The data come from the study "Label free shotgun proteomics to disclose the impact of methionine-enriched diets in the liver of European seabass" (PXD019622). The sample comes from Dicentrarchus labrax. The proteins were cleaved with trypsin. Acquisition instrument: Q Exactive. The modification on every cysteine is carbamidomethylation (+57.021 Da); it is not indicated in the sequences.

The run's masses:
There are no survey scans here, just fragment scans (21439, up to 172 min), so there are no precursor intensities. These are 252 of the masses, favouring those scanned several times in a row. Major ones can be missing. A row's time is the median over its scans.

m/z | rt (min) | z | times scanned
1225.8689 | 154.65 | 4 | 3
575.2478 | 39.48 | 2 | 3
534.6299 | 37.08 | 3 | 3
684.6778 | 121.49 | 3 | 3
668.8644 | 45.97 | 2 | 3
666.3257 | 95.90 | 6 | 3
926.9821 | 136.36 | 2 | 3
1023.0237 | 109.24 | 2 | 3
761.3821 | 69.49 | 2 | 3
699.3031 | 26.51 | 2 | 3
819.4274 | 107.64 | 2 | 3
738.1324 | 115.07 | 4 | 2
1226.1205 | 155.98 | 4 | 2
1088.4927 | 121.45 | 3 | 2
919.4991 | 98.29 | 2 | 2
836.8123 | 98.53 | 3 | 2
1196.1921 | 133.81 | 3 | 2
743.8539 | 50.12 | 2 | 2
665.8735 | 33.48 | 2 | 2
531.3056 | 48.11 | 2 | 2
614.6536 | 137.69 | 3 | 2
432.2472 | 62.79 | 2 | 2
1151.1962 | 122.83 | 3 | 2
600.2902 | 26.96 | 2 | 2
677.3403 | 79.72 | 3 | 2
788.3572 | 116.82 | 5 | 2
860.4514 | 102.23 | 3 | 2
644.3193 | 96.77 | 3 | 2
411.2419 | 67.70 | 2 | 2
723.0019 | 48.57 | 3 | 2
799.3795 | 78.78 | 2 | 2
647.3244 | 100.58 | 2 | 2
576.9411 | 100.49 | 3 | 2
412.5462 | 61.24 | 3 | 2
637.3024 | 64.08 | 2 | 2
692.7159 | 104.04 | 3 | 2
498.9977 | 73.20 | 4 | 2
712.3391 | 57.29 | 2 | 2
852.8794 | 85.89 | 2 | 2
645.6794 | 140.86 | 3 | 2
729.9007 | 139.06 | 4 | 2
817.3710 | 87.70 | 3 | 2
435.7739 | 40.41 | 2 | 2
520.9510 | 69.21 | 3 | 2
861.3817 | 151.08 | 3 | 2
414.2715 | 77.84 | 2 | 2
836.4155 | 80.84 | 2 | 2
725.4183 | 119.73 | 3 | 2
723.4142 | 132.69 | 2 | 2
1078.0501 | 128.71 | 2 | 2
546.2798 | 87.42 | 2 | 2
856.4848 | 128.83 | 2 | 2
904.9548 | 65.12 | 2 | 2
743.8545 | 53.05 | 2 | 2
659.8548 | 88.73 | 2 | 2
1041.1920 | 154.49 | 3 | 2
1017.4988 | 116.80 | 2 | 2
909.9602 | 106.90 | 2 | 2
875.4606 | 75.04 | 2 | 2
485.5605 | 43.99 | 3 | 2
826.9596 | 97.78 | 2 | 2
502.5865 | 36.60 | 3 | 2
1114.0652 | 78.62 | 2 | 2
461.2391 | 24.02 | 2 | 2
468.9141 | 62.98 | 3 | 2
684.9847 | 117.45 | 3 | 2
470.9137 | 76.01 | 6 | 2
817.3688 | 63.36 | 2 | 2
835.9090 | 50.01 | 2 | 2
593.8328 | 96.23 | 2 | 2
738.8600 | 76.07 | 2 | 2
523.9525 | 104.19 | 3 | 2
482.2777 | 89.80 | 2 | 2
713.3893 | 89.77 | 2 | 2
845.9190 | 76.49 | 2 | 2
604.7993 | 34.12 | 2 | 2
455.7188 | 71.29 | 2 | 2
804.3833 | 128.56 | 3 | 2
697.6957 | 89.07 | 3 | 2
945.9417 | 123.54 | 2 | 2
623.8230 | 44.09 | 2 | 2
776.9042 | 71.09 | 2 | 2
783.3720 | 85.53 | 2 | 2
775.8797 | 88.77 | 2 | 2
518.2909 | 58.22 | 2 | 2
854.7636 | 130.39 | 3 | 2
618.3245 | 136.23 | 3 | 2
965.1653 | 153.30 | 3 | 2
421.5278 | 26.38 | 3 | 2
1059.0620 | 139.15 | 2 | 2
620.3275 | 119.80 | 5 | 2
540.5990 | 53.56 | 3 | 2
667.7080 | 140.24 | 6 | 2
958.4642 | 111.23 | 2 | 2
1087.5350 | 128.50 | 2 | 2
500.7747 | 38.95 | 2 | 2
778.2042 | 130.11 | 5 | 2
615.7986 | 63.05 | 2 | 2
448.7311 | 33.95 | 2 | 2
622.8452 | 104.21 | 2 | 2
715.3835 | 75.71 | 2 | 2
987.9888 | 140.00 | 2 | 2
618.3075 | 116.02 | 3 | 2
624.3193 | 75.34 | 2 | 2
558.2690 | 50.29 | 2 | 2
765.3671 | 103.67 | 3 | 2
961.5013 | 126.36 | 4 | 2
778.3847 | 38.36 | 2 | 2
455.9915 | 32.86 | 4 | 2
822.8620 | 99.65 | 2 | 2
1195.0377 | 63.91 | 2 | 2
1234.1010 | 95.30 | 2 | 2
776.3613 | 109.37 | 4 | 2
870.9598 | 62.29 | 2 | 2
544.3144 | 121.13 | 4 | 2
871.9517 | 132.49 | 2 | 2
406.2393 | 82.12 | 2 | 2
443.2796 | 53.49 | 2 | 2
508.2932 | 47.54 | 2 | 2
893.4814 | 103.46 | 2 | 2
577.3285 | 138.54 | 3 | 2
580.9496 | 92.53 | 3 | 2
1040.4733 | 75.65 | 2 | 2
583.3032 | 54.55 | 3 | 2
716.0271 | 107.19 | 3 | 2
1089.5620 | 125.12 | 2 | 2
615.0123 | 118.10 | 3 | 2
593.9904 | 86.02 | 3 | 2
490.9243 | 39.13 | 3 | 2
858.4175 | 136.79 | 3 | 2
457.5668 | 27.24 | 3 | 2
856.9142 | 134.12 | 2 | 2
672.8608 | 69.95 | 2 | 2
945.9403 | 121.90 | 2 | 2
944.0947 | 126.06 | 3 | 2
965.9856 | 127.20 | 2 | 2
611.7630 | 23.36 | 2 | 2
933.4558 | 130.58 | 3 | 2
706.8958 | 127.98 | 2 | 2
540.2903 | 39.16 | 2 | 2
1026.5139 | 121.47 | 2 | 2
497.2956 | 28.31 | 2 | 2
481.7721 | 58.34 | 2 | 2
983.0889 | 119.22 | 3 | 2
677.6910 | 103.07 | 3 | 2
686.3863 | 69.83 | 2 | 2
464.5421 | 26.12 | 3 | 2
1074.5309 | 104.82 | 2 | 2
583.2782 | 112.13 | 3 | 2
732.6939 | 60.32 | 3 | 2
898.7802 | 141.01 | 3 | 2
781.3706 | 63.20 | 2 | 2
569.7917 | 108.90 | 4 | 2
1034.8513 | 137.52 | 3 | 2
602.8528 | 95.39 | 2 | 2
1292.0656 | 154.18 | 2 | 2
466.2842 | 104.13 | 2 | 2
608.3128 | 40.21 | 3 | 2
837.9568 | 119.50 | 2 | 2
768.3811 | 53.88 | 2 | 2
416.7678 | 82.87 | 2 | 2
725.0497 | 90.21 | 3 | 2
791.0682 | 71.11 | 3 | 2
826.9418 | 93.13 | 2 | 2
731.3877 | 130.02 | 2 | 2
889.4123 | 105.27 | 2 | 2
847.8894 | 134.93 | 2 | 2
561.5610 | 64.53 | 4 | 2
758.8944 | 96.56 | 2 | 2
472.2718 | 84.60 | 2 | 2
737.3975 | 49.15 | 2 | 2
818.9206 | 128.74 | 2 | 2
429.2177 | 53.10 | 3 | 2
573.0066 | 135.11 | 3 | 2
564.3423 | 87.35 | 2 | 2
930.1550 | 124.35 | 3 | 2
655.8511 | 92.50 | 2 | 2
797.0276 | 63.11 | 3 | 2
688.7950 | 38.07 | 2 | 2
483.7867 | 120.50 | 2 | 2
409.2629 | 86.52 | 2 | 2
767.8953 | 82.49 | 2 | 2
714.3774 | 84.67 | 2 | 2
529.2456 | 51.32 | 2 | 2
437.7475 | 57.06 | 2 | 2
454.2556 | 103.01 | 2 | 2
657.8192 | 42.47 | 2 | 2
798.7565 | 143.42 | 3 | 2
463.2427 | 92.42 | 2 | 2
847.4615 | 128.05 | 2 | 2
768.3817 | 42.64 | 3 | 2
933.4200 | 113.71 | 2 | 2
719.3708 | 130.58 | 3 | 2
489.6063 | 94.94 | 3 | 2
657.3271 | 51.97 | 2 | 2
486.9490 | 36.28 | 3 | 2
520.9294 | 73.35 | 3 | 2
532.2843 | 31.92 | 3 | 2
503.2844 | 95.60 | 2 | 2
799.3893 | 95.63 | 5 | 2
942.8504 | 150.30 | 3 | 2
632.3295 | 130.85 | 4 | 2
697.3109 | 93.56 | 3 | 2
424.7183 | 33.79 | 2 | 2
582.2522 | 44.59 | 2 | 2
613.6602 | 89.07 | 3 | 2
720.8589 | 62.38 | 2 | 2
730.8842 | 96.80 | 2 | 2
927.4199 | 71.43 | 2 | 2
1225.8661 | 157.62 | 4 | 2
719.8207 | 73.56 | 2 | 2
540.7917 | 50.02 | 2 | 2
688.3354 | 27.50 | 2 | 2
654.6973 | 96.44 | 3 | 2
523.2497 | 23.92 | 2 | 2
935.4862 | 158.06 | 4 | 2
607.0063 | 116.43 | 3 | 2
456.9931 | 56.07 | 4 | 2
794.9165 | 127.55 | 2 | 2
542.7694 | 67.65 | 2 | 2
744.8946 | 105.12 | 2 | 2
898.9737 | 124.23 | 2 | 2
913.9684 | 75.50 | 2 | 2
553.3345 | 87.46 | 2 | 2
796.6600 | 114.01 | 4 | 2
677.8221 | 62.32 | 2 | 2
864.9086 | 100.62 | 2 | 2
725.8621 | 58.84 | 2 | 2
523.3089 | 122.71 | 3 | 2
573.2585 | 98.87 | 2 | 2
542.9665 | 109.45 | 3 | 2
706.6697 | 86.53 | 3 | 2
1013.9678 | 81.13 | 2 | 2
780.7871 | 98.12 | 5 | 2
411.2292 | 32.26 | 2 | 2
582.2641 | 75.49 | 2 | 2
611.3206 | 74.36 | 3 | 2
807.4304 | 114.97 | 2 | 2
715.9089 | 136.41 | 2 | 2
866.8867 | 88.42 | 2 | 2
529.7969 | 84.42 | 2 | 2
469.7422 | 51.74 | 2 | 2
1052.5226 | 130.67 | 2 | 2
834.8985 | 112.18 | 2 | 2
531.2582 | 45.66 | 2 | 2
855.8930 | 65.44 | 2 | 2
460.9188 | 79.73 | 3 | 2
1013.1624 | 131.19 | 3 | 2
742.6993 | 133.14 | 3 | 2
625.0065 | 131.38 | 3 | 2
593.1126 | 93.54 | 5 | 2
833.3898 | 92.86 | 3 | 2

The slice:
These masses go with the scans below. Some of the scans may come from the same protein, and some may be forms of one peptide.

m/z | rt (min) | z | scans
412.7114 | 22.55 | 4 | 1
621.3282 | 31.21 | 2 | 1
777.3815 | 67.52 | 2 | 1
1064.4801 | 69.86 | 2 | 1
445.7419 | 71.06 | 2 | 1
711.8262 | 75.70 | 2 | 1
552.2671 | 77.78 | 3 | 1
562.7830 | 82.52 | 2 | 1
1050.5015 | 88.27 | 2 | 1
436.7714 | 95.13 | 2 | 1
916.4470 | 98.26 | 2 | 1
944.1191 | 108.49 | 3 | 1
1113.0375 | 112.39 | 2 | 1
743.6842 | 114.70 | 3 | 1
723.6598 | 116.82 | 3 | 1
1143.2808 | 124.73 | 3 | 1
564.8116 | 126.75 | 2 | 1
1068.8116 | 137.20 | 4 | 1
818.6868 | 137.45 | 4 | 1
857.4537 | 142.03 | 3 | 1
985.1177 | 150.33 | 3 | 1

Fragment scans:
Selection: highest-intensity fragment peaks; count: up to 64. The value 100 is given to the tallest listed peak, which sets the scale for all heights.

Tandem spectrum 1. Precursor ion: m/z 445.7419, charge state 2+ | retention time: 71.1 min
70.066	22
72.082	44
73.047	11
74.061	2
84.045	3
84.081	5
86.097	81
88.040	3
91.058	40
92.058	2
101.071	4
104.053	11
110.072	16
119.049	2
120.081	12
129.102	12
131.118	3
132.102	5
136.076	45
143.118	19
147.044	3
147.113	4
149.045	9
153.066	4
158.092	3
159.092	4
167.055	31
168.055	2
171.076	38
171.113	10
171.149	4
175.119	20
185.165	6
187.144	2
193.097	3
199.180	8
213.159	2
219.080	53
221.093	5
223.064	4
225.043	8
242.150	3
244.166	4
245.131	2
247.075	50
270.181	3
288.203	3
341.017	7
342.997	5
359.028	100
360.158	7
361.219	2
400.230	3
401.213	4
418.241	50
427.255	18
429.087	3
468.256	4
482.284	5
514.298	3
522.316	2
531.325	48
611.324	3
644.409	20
Top candidate: DMLLGSVR (0.99)
From: Choline dehydrogenase (chdh, A0A8P4KQV1)
Fragment ions: imm L/I = 86.097; a2 = 219.080; y4 = 418.241; b2 = 247.075; y5 = 531.325; imm V = 72.082; y6 = 644.409; y1 = 175.119; internal LG-CO = 143.118; imm M = 104.053; internal LG = 171.113; b3 = 360.158; y4-NH3 = 401.213; y1-NH3 = 158.092; a1 = 88.040; y4-H2O = 400.230; y5-NH3 = 514.298; y3 = 361.219; internal ML = 245.131

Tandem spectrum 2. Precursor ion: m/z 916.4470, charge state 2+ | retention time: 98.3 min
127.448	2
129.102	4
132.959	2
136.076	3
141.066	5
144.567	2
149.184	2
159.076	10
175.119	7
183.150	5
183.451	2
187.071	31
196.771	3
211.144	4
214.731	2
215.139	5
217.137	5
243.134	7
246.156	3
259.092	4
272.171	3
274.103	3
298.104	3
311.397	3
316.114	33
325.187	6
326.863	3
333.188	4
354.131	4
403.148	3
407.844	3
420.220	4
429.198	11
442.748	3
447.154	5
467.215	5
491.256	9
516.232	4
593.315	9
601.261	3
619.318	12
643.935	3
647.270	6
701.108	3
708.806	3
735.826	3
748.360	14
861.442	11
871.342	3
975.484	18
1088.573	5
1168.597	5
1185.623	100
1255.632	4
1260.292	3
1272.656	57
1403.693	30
Top candidate: GEELMSPLNLEQASSAR (0.99)
From: Myosin Ic, paralog b (LOC127361914, A0A8C4EQU7)
Fragment ions: y11 = 1185.623; y12 = 1272.656; b3 = 316.114; b2 = 187.071; y13 = 1403.693; y9 = 975.484; y7 = 748.360; y6 = 619.318; y8 = 861.442; b4 = 429.198; a2 = 159.076; y5 = 491.256; y11 2+ = 593.315; internal EL = 243.134; y1 = 175.119; internal PLN = 325.187; b6 = 647.270; internal PL-CO = 183.150; y11-NH3 = 1168.597; internal EL-CO = 215.139; y10 = 1088.573; internal EE = 259.092; y3 = 333.188; y12-NH3 = 1255.632; y4 = 420.220; internal PL = 211.144; b3-H2O = 298.104; y2 = 246.156

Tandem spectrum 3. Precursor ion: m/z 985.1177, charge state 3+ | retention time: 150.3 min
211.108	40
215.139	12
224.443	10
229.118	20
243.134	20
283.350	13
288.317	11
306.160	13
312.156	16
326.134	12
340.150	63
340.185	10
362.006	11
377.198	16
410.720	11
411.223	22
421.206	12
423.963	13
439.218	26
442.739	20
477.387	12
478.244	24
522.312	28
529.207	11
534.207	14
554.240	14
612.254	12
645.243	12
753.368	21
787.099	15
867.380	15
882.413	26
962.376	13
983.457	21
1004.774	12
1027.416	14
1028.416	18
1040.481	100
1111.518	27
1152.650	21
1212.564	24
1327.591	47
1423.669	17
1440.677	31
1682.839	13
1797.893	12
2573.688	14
Top candidate: (-17.03)-QVEVDGQQCMLEILDTAGTEQFTAMR (0.99)
From: Ras-related protein Rap-1b (LOC127358598, A0A8C4H588)
Fragment ions: y9 = 1040.481; b3 = 340.150; y12 = 1327.591; b2 = 211.108; y13 = 1440.677; y10 = 1111.518; b4 = 439.218; y7 = 882.413; y11 = 1212.564; y4 = 478.244; a4 = 411.223; y6 = 753.368; y8 = 983.457; internal VE = 229.118; internal LE = 243.134; a3 = 312.156; y3 = 377.198; b8 = 867.380; internal CMLE = 534.207; b5 = 554.240; b9 = 1027.416; y2 = 306.160; b4-H2O = 421.206; internal LE-CO = 215.139

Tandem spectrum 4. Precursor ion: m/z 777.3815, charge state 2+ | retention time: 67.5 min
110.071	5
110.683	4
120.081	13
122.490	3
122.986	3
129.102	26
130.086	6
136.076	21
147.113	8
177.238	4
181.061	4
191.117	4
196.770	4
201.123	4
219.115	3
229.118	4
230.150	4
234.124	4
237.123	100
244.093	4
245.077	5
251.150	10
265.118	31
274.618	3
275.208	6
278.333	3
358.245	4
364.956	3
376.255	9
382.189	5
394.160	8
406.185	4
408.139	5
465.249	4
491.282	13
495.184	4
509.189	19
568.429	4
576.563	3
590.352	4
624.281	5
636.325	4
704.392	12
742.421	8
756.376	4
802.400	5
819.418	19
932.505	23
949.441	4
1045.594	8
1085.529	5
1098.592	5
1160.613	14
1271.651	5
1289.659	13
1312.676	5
Top candidate: not identified

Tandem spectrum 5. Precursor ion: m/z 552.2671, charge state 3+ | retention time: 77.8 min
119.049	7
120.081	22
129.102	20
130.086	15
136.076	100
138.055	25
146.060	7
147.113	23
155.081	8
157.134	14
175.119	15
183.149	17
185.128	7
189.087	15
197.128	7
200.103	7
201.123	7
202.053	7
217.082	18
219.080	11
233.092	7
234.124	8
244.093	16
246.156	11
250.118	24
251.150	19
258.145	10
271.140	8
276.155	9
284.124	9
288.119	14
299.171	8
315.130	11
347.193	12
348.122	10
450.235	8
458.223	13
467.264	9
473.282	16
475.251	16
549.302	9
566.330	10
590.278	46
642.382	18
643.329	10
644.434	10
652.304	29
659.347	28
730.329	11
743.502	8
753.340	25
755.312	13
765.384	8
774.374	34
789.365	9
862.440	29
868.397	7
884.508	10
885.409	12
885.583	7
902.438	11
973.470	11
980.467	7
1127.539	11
Top candidate: NYLHFNLYDQAEK (0.99)
From: 26S proteasome non-ATPase regulatory subunit 3 (psmd3, A0A8P4GKF3)
Fragment ions: imm Y = 136.076; y5 = 590.278; y6 = 753.340; a2 = 250.118; y1 = 147.113; imm F = 120.081; y1-H2O = 129.102; y4 = 475.251; y1-NH3 = 130.086; y4-NH3 = 458.223; y3 = 347.193; internal DQA = 315.130; y9 = 1127.539; y2-H2O = 258.145; y2 = 276.155; b6 = 789.365; y8 = 980.467

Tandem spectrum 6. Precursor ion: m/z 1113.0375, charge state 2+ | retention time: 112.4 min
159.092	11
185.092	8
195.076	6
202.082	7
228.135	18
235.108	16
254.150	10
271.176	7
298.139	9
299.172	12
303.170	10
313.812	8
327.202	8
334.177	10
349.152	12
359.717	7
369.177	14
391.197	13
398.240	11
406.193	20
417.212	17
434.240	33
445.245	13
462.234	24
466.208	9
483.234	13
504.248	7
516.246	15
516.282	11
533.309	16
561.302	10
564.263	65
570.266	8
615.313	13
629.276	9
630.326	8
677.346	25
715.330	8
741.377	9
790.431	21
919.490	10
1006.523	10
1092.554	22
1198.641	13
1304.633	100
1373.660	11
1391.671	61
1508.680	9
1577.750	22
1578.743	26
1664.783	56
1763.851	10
Top candidate: GGIYAVSWSPDSSQLISASGDK (0.99)
From: WD repeat-containing protein 1 (WDR1, E6ZG03)
Fragment ions: y13 = 1304.633; y6 = 564.263; y14 = 1391.671; y16 = 1664.783; a5 = 434.240; y15 M+1 = 1578.743; y7 = 677.346; b5 = 462.234; y11 = 1092.554; y15 = 1577.750; y8 = 790.431; y4 = 406.193; b3 = 228.135; internal YA = 235.108; a6 = 533.309; b4 = 391.197; imm W = 159.092; y14-H2O = 1373.660; y17 = 1763.851; internal GIY = 334.177; b6 = 561.302; internal SP = 185.092; b7-H2O = 630.326

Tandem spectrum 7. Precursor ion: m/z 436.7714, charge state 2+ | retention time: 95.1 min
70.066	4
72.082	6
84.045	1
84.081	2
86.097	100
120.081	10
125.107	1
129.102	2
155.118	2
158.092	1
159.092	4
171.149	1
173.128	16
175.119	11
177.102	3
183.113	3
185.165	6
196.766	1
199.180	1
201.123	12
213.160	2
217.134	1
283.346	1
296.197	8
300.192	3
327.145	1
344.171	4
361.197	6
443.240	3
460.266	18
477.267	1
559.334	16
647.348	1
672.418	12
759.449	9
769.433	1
Top candidate: LSLVVWR (0.99)
From: Vacuole membrane protein 1 (vmp1, A0A8C4D8J1)
Fragment ions: imm L/I = 86.097; y3 = 460.266; y4 = 559.334; a2 = 173.128; y5 = 672.418; b2 = 201.123; y1 = 175.119; y6 = 759.449; b3-H2O = 296.197; internal LV-CO = 185.165; imm V = 72.082; y2 = 361.197; y2-NH3 = 344.171; imm W = 159.092; b2-H2O = 183.113; y3-NH3 = 443.240; internal SLV = 300.192; internal LV = 213.160; y1-NH3 = 158.092

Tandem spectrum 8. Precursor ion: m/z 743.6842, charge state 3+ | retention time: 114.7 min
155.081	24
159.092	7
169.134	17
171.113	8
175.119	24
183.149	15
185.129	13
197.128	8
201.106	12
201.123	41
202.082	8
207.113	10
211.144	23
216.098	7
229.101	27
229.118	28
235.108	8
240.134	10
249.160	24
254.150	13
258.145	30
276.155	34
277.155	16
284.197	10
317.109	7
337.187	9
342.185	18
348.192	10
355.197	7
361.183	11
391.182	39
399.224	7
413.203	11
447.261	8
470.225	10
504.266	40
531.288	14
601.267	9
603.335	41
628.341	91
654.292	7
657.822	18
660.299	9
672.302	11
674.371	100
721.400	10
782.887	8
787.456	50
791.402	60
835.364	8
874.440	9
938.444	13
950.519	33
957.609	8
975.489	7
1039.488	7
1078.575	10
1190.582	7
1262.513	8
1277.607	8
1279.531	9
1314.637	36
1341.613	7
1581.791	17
Top candidate: GPVTDMAYSNDGAYLAVIDEK (0.99)
From: WD repeat-containing protein 1 (WDR1, E6ZG03)
Fragment ions: y6 = 674.371; y7 = 787.456; internal VT = 201.123; y5 = 603.335; y4 = 504.266; y3 = 391.182; y2 = 276.155; y8 = 950.519; y2-H2O = 258.145; internal ID = 229.118; b2 = 155.081; internal YL-CO = 249.160; internal PV-CO = 169.134; internal YL = 277.155; internal LA = 185.129; b3 = 254.150; internal PVTD = 413.203; b7 = 672.302; internal AY-CO = 207.113; internal AYL = 348.192; b5 = 470.225; internal LAV = 284.197; y10 = 1078.575; b4-H2O = 337.187; b6 = 601.267; b13 = 1279.531; b8 = 835.364; internal SN = 202.082; internal AV = 171.113; internal AY = 235.108; internal PV = 197.128; internal YLAV = 447.261; internal AVID = 399.224; internal SND = 317.109; b4 = 355.197; b7-H2O = 654.292

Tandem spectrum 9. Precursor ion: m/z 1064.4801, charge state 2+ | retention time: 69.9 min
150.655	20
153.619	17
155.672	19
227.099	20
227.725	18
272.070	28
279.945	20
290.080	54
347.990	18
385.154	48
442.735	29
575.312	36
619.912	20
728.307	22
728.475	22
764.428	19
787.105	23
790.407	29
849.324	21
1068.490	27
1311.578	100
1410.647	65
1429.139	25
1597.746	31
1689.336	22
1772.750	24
Top candidate: ECIESVVGADDYSQSQVNK (0.90)
From: Dynein light chain Tctex-type 1 (LOC127378719, A0A8C4DER4)
Fragment ions: y12 = 1311.578; y13 = 1410.647; b2 = 290.080; b3-H2O = 385.154; y5 = 575.312; y7 = 790.407; b2-H2O = 272.070; y9 = 1068.490

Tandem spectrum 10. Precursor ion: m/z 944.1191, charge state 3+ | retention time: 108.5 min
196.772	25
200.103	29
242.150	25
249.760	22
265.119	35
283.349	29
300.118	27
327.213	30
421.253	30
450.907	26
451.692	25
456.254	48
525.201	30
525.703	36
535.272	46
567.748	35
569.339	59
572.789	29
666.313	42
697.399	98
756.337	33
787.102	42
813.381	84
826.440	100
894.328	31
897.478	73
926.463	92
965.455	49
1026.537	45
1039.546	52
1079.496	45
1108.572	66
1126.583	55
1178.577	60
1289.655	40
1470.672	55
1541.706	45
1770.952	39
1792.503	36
Top candidate: RAVELQEAQTYADDNSLLFMETSAK (0.90)
From: small monomeric GTPase (RAB5C, E6ZHD9)
Fragment ions: b7 = 826.440; b6 = 697.399; y8 = 926.463; y7 = 813.381; b8 = 897.478; b10-H2O = 1108.572; b5 = 569.339; b10 = 1126.583; y13 = 1470.672; y9 = 1039.546; b4 = 456.254; y5 = 535.272; y14 = 1541.706; y6 = 666.313; b11 = 1289.655; internal TY = 265.119; b3 = 327.213; internal AQ = 200.103; internal LQ = 242.150

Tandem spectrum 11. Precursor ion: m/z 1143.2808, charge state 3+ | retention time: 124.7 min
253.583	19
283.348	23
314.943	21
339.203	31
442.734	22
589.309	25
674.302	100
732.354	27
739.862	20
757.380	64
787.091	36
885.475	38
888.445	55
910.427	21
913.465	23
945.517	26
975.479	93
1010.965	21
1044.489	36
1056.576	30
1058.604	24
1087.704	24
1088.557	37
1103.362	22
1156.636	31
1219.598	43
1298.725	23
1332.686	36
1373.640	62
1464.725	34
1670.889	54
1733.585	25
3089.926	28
Top candidate: RVFADKEVILSGGAINSPQLLMLSGVGNADDLK (0.90)
From: Choline dehydrogenase (chdh, A0A8P4KQV1)
Fragment ions: y10 = 975.479; y9 = 888.445; y12 = 1219.598; y11 = 1088.557; y13 = 1332.686; internal PQL = 339.203; y7 = 732.354; b8 = 945.517; b5 = 589.309; b9 = 1058.604; b12-NH3 = 1298.725

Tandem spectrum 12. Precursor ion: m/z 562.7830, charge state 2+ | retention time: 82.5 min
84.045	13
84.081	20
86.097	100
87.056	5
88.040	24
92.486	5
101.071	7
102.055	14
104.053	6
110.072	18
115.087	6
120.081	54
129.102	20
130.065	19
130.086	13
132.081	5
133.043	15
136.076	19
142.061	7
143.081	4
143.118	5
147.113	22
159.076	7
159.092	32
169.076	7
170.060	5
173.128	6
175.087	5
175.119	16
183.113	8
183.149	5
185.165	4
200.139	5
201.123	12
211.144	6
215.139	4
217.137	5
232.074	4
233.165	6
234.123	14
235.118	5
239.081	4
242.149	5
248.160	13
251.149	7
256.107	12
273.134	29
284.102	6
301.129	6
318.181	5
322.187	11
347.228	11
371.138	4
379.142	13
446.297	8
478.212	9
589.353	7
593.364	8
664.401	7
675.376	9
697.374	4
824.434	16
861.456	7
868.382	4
Top candidate: NWCAFVVTK (0.99)
From: EMILIN-1 (LOC127351004, A0A8C4HRE7)
Fragment ions: imm F = 120.081; imm W = 159.092; a2 = 273.134; y1 = 147.113; imm K-NH3 = 84.081; y1-H2O = 129.102; y7 = 824.434; imm C(cam) = 133.043; internal CAF = 379.142; y1-NH3 = 130.086; y2 = 248.160; y3 = 347.228; internal CAFV = 478.212; y4 = 446.297; y5 = 593.364; y6 = 664.401; b2 = 301.129; b2-NH3 = 284.102; a1 = 87.056; internal AFV = 318.181; y4-NH3 2+ = 215.139

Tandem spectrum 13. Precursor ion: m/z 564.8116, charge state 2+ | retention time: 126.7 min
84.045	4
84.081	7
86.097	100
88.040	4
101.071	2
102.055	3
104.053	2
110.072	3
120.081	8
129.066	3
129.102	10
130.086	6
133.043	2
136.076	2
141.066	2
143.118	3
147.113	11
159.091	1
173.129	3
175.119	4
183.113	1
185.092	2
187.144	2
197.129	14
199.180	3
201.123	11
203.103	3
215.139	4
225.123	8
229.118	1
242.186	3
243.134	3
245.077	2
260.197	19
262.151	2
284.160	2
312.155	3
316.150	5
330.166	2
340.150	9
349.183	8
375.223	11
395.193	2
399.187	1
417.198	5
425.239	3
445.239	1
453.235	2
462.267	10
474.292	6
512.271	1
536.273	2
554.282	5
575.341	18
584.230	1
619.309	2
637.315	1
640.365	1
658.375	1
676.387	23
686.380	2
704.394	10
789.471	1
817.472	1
Top candidate: (-17.03)-QLDLTTVDLK (0.99)
From: Mesencephalic astrocyte-derived neurotrophic factor (manf, A0A8C4GTK4)
Fragment ions: imm L/I = 86.097; y6 = 676.387; y2 = 260.197; y5 = 575.341; a2 = 197.129; internal TV = 201.123; y1 = 147.113; y3 = 375.223; y1-H2O = 129.102; b3 = 340.150; b2 = 225.123; imm K-NH3 = 84.081; y1-NH3 = 130.086; y4 = 474.292; internal TVD = 316.150; b5 = 554.282; internal TTVD = 417.198; internal LT = 215.139; imm D = 88.040; a1 = 84.045; a4 = 425.239; internal TV-CO = 173.129; a3 = 312.155; y2-H2O = 242.186; internal TT = 203.103; internal DLT = 330.166; imm Q = 101.071; internal TT-H2O = 185.092; b4 = 453.235; b5-H2O = 536.273; internal LT-CO = 187.144; y6-H2O = 658.375; internal LD = 229.118; y7 = 789.471; b6-H2O = 637.315; internal TV-H2O = 183.113
Likely also present: GAGTDEACLIEILSSR, charge 3, m/z 564.61; its peaks: b2 = 129.066; y1 = 175.119; y2 = 262.151; y3 = 349.183; y4 = 462.267; y6 = 704.394; y7 = 817.472

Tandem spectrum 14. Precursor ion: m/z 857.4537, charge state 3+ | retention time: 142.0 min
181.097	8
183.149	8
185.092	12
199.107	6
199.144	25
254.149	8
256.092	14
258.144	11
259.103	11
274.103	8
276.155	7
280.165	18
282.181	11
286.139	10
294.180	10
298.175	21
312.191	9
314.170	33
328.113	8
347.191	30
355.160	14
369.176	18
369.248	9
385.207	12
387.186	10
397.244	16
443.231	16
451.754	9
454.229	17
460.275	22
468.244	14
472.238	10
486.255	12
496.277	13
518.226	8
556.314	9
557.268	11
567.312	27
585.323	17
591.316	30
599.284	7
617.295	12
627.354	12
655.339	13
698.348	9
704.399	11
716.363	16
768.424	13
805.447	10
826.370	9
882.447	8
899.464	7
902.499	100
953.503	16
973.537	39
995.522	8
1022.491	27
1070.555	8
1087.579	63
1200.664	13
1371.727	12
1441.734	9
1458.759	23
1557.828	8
Top candidate: VVDASIMPSIVSGNLNAPTIMIAEK (0.99)
From: Choline dehydrogenase (chdh, A0A8P4KQV1)
Fragment ions: y8 = 902.499; y10 = 1087.579; y9 = 973.537; b3 = 314.170; y3 = 347.191; y5 = 591.316; b6-H2O = 567.312; b2 = 199.144; y14 = 1458.759; y4 = 460.275; internal PSI = 298.175; internal PSI-H2O = 280.165; b5-H2O = 454.229; b6 = 585.323; internal PSIV = 397.244; internal PTIM = 443.231; b7 = 716.363; internal DAS-H2O = 256.092; y11 = 1200.664; internal PS = 185.092; y13 = 1371.727; b4 = 385.207; internal PTIMIA = 627.354; y6 = 704.399; y2-H2O = 258.144; internal SGN = 259.103; internal VDA = 286.139; b5 = 472.238; internal PTI-H2O = 294.180; y7 = 805.447; internal DASI = 387.186; y8 2+ = 451.754; b7-H2O = 698.348; internal PTIMI = 556.314; y14-NH3 = 1441.734; internal PTI = 312.191; y15 = 1557.828; internal DAS = 274.103; y10-NH3 = 1070.555; internal PT-H2O = 181.097; b10-H2O = 995.522; y2 = 276.155; internal PT = 199.107

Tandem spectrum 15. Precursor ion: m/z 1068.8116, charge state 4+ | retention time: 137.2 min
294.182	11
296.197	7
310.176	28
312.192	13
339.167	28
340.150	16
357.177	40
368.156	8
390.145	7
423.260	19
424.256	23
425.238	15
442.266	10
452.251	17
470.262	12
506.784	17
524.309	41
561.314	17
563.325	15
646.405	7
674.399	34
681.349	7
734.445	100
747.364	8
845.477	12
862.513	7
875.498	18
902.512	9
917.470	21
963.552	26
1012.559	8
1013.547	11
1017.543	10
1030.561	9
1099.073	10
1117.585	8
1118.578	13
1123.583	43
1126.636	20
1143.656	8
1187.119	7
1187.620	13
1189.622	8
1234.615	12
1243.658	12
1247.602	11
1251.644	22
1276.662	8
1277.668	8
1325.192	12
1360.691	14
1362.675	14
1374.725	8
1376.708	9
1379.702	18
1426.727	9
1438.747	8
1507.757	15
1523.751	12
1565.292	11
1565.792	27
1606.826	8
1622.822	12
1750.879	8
Top candidate: QLDIPVVQHLPGVGSNLQDHLELYVQQQCTQPITLYK (0.90)
From: Choline dehydrogenase (chdh, A0A8P4KQV1)
Fragment ions: y6 = 734.445; y9 = 1123.583; y4 = 524.309; b3 = 357.177; internal PVVQHL = 674.399; y2 = 310.176; b3-H2O = 339.167; y27 2+ M+1 = 1565.792; y8 = 963.552; internal PVVQ = 424.256; y10 = 1251.644; b10-NH3 = 1126.636; y3 = 423.260; b8-H2O = 875.498; y11 = 1379.702; b4-H2O = 452.251; b9-H2O 2+ = 506.784; internal PVVQH = 561.314; b3-NH3 = 340.150; b10-H2O 2+ = 563.325; internal DIPV = 425.238; y12 = 1507.757; y11-NH3 = 1362.675; b22-NH3 2+ M+1 = 1187.620; internal PIT = 312.192; b4 = 470.262; b24-NH3 2+ = 1325.192; b23-NH3 2+ = 1243.658; y7-NH3 = 845.477; y10-NH3 = 1234.615; y27 2+ = 1565.292; b9-NH3 = 1013.547; internal PIT-H2O = 294.182; a4 = 442.266; b9 = 1030.561; b9-H2O = 1012.559; b25-NH3 2+ = 1374.725; y13 = 1606.826; b10 = 1143.656; b26-NH3 2+ = 1438.747; y7 = 862.513; b22-NH3 2+ = 1187.119; internal QCT = 390.145; y11-H2O 2+ = 681.349; internal PVV = 296.197

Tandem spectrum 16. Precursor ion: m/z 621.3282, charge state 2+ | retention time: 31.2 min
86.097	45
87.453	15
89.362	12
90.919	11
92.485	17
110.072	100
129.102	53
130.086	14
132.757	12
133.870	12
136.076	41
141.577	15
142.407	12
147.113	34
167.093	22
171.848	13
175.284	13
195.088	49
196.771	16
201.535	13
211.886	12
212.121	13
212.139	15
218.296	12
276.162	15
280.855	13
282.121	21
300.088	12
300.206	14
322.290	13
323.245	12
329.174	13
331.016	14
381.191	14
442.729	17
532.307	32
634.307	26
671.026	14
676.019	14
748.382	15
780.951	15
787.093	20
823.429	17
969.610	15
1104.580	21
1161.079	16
Top candidate: HGSVITDLGNTK (0.99)
From: EMILIN-1 (LOC127351004, A0A8C4HRE7)
Fragment ions: imm H = 110.072; y1-H2O = 129.102; b2 = 195.088; imm L/I = 86.097; y1 = 147.113; y5 = 532.307; a2 = 167.093; y11 = 1104.580; b3 = 282.121; b8 = 823.429; y7 = 748.382; b4 = 381.191; y1-NH3 = 130.086

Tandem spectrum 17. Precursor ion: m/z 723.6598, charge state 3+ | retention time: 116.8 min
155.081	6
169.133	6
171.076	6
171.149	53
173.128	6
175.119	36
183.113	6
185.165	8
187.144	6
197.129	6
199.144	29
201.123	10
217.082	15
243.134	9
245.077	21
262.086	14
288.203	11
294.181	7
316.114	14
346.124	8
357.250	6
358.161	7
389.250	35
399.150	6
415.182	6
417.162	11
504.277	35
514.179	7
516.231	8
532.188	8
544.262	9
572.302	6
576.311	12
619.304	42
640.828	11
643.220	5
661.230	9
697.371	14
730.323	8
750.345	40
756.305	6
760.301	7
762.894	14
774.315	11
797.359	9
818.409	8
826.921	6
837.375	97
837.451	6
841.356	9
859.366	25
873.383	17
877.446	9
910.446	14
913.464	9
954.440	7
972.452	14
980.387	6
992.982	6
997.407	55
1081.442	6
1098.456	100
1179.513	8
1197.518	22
Top candidate: VVTDEADELVTCSMDDTLR (0.99)
From: WD repeat-containing protein 1 (WDR1, E6ZG03)
Fragment ions: y9 = 1098.456; y7 = 837.375; y8 = 997.407; a2 = 171.149; y5 = 619.304; y6 = 750.345; y1 = 175.119; y3 = 389.250; y4 = 504.277; b2 = 199.144; b8 = 859.366; y10 = 1197.518; internal DE = 245.077; internal TD = 217.082; b9 = 972.452; internal TC = 262.086; internal DEA = 316.114; internal TDEA = 417.162; y2 = 288.203; internal VT = 201.123; b5 = 544.262; b8-H2O = 841.356; internal EL = 243.134; y10-H2O = 1179.513; b7 = 730.323; internal TDE = 346.124; b9-H2O = 954.440; internal DEL = 358.161; y8-NH3 = 980.387; internal VT-CO = 173.128; internal VT-H2O = 183.113

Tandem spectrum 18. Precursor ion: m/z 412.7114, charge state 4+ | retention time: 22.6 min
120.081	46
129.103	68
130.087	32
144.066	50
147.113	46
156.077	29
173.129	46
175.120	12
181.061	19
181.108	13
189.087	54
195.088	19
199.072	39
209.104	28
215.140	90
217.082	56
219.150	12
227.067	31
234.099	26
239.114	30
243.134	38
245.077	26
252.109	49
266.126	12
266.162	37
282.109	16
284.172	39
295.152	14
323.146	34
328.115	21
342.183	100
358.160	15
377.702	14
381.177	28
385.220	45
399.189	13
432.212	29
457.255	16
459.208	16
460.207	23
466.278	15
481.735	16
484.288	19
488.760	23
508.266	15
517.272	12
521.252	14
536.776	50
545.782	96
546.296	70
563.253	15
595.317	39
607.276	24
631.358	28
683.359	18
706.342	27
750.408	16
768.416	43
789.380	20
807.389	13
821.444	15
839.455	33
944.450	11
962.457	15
Top candidate: LEDTVGGHAHFVTHK (0.99)
From: Myosin Ic, paralog b (LOC127361914, A0A8C4EQU7)
Fragment ions: y10 2+ = 545.782; a2 = 215.140; y1-H2O = 129.103; y10-H2O 2+ = 536.776; internal GGH = 252.109; imm F = 120.081; y1 = 147.113; y3 = 385.220; y6 = 768.416; y2 = 284.172; y11 2+ = 595.317; b2 = 243.134; y2-H2O = 266.162; internal GGHA = 323.146; y7 = 839.455; y1-NH3 = 130.087; y5 = 631.358; y8 2+ = 488.760; y4 = 484.288; y6-H2O = 750.408; b4 = 459.208; y4-H2O = 466.278; b3 = 358.160; y9-H2O 2+ = 508.266; y7-H2O = 821.444; internal GHA = 266.126; y9 2+ = 517.272

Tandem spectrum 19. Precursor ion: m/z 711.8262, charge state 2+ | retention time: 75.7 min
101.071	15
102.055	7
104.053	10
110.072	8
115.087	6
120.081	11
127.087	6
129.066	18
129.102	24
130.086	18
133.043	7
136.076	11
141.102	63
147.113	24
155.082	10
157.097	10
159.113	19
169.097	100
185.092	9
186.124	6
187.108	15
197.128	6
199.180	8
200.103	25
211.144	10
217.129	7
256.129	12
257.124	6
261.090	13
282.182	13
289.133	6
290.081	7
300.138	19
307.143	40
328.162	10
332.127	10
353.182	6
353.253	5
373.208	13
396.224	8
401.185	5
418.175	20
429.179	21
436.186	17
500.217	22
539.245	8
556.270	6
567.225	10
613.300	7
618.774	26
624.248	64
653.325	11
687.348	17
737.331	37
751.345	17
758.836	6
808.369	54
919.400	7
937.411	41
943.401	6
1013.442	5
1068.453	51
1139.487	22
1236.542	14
Top candidate: VSPAMEALGMECK (0.99)
From: 14 kDa phosphohistidine phosphatase (si:dkey-51e6.1, A0A8P4KIE5)
Fragment ions: b2-H2O = 169.097; y5 = 624.248; y7 = 808.369; y9 = 1068.453; y8 = 937.411; y2 = 307.143; y6 = 737.331; y11 2+ = 618.774; y1 = 147.113; y1-H2O = 129.102; internal PAMEA = 500.217; y10 = 1139.487; internal PAME = 429.179; y3-H2O = 418.175; internal PAM = 300.138; a2 = 159.113; y1-NH3 = 130.086; y3 = 436.186; b2 = 187.108; y11 = 1236.542; internal ME = 261.090; internal SPA = 256.129; y4 = 567.225; internal AME = 332.127; internal SP-CO = 157.097; imm M = 104.053; internal SP = 185.092; imm C(cam) = 133.043; imm E = 102.055; y8-H2O = 919.400; internal EC = 290.081; internal PAMEAL = 613.300; y2-H2O = 289.133

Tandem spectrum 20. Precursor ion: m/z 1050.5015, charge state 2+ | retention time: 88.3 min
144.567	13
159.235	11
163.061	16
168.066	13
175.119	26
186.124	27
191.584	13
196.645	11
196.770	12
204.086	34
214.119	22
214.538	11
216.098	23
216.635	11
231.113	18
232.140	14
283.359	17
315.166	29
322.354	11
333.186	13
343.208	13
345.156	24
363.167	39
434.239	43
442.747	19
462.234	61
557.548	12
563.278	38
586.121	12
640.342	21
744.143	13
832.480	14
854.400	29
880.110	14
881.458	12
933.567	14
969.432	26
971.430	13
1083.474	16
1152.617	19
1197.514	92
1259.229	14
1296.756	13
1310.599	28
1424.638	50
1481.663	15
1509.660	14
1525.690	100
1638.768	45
Top candidate: FTNVITNINNDYQTETGR (0.99)
From: Complement C1q subcomponent subunit C (C1QC, E6ZGC8)
Fragment ions: y13 = 1525.690; y10 = 1197.514; b4 = 462.234; y12 = 1424.638; b14 = 1638.768; a4 = 434.239; b3 = 363.167; y5 = 563.278; internal TNV = 315.166; y7 = 854.400; y11 = 1310.599; internal NV-CO = 186.124; y8 = 969.432; y1 = 175.119; b3-H2O = 345.156; internal TN = 216.098; internal NV = 214.119; b2-H2O = 231.113; y9 = 1083.474; y2 = 232.140; y3 = 333.186

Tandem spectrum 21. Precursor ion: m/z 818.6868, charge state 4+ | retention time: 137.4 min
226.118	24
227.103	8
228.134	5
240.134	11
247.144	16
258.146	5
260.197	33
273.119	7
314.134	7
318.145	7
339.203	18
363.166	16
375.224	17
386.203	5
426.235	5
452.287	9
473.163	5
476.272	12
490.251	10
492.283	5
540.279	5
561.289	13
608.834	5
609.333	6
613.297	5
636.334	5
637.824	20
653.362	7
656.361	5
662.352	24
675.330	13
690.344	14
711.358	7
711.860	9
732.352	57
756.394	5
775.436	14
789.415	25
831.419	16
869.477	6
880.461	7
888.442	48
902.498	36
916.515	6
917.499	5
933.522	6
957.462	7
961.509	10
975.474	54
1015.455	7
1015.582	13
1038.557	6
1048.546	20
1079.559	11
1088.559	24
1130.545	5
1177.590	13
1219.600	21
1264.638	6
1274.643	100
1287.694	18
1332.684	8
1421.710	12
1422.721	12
Against scan 11, the neutral mass is about 156.10 Da lighter. The peaks in common include that scan's y7, y9, y10, y11, y12 and y13. Shifted by that mass: that scan's b8 to 789.415 (b7 here), b9 to 902.498 (b8 here).
Top candidate: VFADKEVILSGGAINSPQLLMLSGVGNADDLK (0.99)
From: Choline dehydrogenase (chdh, A0A8P4KQV1)
Fragment ions: y7 = 732.352; y10 = 975.474; y9 = 888.442; b8 = 902.498; y2 = 260.197; b7 = 789.415; y11 = 1088.559; internal PQ = 226.118; a6 = 662.352; y12 = 1219.600; y21-NH3 2+ = 1048.546; internal PQL = 339.203; b13 = 1287.694; y3 = 375.224; b2 = 247.144; y8 = 831.419; b6 = 690.344; y5 = 561.289; y6 = 675.330; b9 = 1015.582; internal KE-H2O = 240.134; y4 = 490.251; internal PQLL = 452.287; y13 = 1332.684; internal SGGA = 273.119; y10-H2O = 957.462; b12 2+ M+1 = 609.333; b7-H2O 2+ = 386.203; b12 2+ = 608.834; internal IN = 228.134; internal SPQL = 426.235; internal KE = 258.146

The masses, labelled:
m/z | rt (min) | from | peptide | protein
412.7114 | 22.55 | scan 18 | LEDTVGGHAHFVTHK | Myosin Ic, paralog b (A0A8C4EQU7)
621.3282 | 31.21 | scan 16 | HGSVITDLGNTK | EMILIN-1 (A0A8C4HRE7)
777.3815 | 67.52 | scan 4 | unknown | -
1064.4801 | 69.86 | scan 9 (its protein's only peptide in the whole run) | ECIESVVGADDYSQSQVNK | Dynein light chain Tctex-type 1 (A0A8C4DER4) (rests on one peptide)
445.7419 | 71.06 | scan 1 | DMLLGSVR | chdh
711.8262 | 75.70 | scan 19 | VSPAMEALGMECK | si:dkey-51e6.1
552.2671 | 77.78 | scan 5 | NYLHFNLYDQAEK | psmd3
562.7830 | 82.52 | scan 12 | NWCAFVVTK | EMILIN-1 (A0A8C4HRE7)
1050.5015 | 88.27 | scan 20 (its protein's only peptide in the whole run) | FTNVITNINNDYQTETGR | C1QC (rests on one peptide)
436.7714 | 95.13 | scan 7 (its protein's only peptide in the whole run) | LSLVVWR | vmp1 (rests on one peptide)
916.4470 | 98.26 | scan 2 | GEELMSPLNLEQASSAR | Myosin Ic, paralog b (A0A8C4EQU7)
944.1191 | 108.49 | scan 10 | RAVELQEAQTYADDNSLLFMETSAK | RAB5C
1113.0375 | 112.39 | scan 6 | GGIYAVSWSPDSSQLISASGDK | WDR1
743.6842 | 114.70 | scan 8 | GPVTDMAYSNDGAYLAVIDEK | WDR1
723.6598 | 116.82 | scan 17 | VVTDEADELVTCSMDDTLR | WDR1
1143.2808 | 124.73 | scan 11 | RVFADKEVILSGGAINSPQLLMLSGVGNADDLK | chdh
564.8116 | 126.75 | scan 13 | (-17.03)-QLDLTTVDLK | manf
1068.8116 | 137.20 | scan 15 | QLDIPVVQHLPGVGSNLQDHLELYVQQQCTQPITLYK | chdh
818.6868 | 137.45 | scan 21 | VFADKEVILSGGAINSPQLLMLSGVGNADDLK | chdh
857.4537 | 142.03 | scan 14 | VVDASIMPSIVSGNLNAPTIMIAEK | chdh
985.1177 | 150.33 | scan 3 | (-17.03)-QVEVDGQQCMLEILDTAGTEQFTAMR | Ras-related protein Rap-1b (A0A8C4H588)

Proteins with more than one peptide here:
- Scans 1, 11, 14, 15 and 21: 5 peptides of Choline dehydrogenase (chdh, A0A8P4KQV1). These scans cover residues 106-113, 315-384 and 572-596 of its 624 residues.
- Scans 2 and 18: 2 peptides of Myosin Ic, paralog b (LOC127361914, A0A8C4EQU7). These scans cover residues 368-384 and 516-530 of its 1066 residues.
- Scans 6, 8 and 17: 3 peptides of WD repeat-containing protein 1 (WDR1, E6ZG03). These scans cover residues 235-256, 377-395 and 496-516 of its 612 residues.
- Scans 12 and 16: 2 peptides of EMILIN-1 (LOC127351004, A0A8C4HRE7). These scans cover residues 48-56 and 784-795 of its 1139 residues.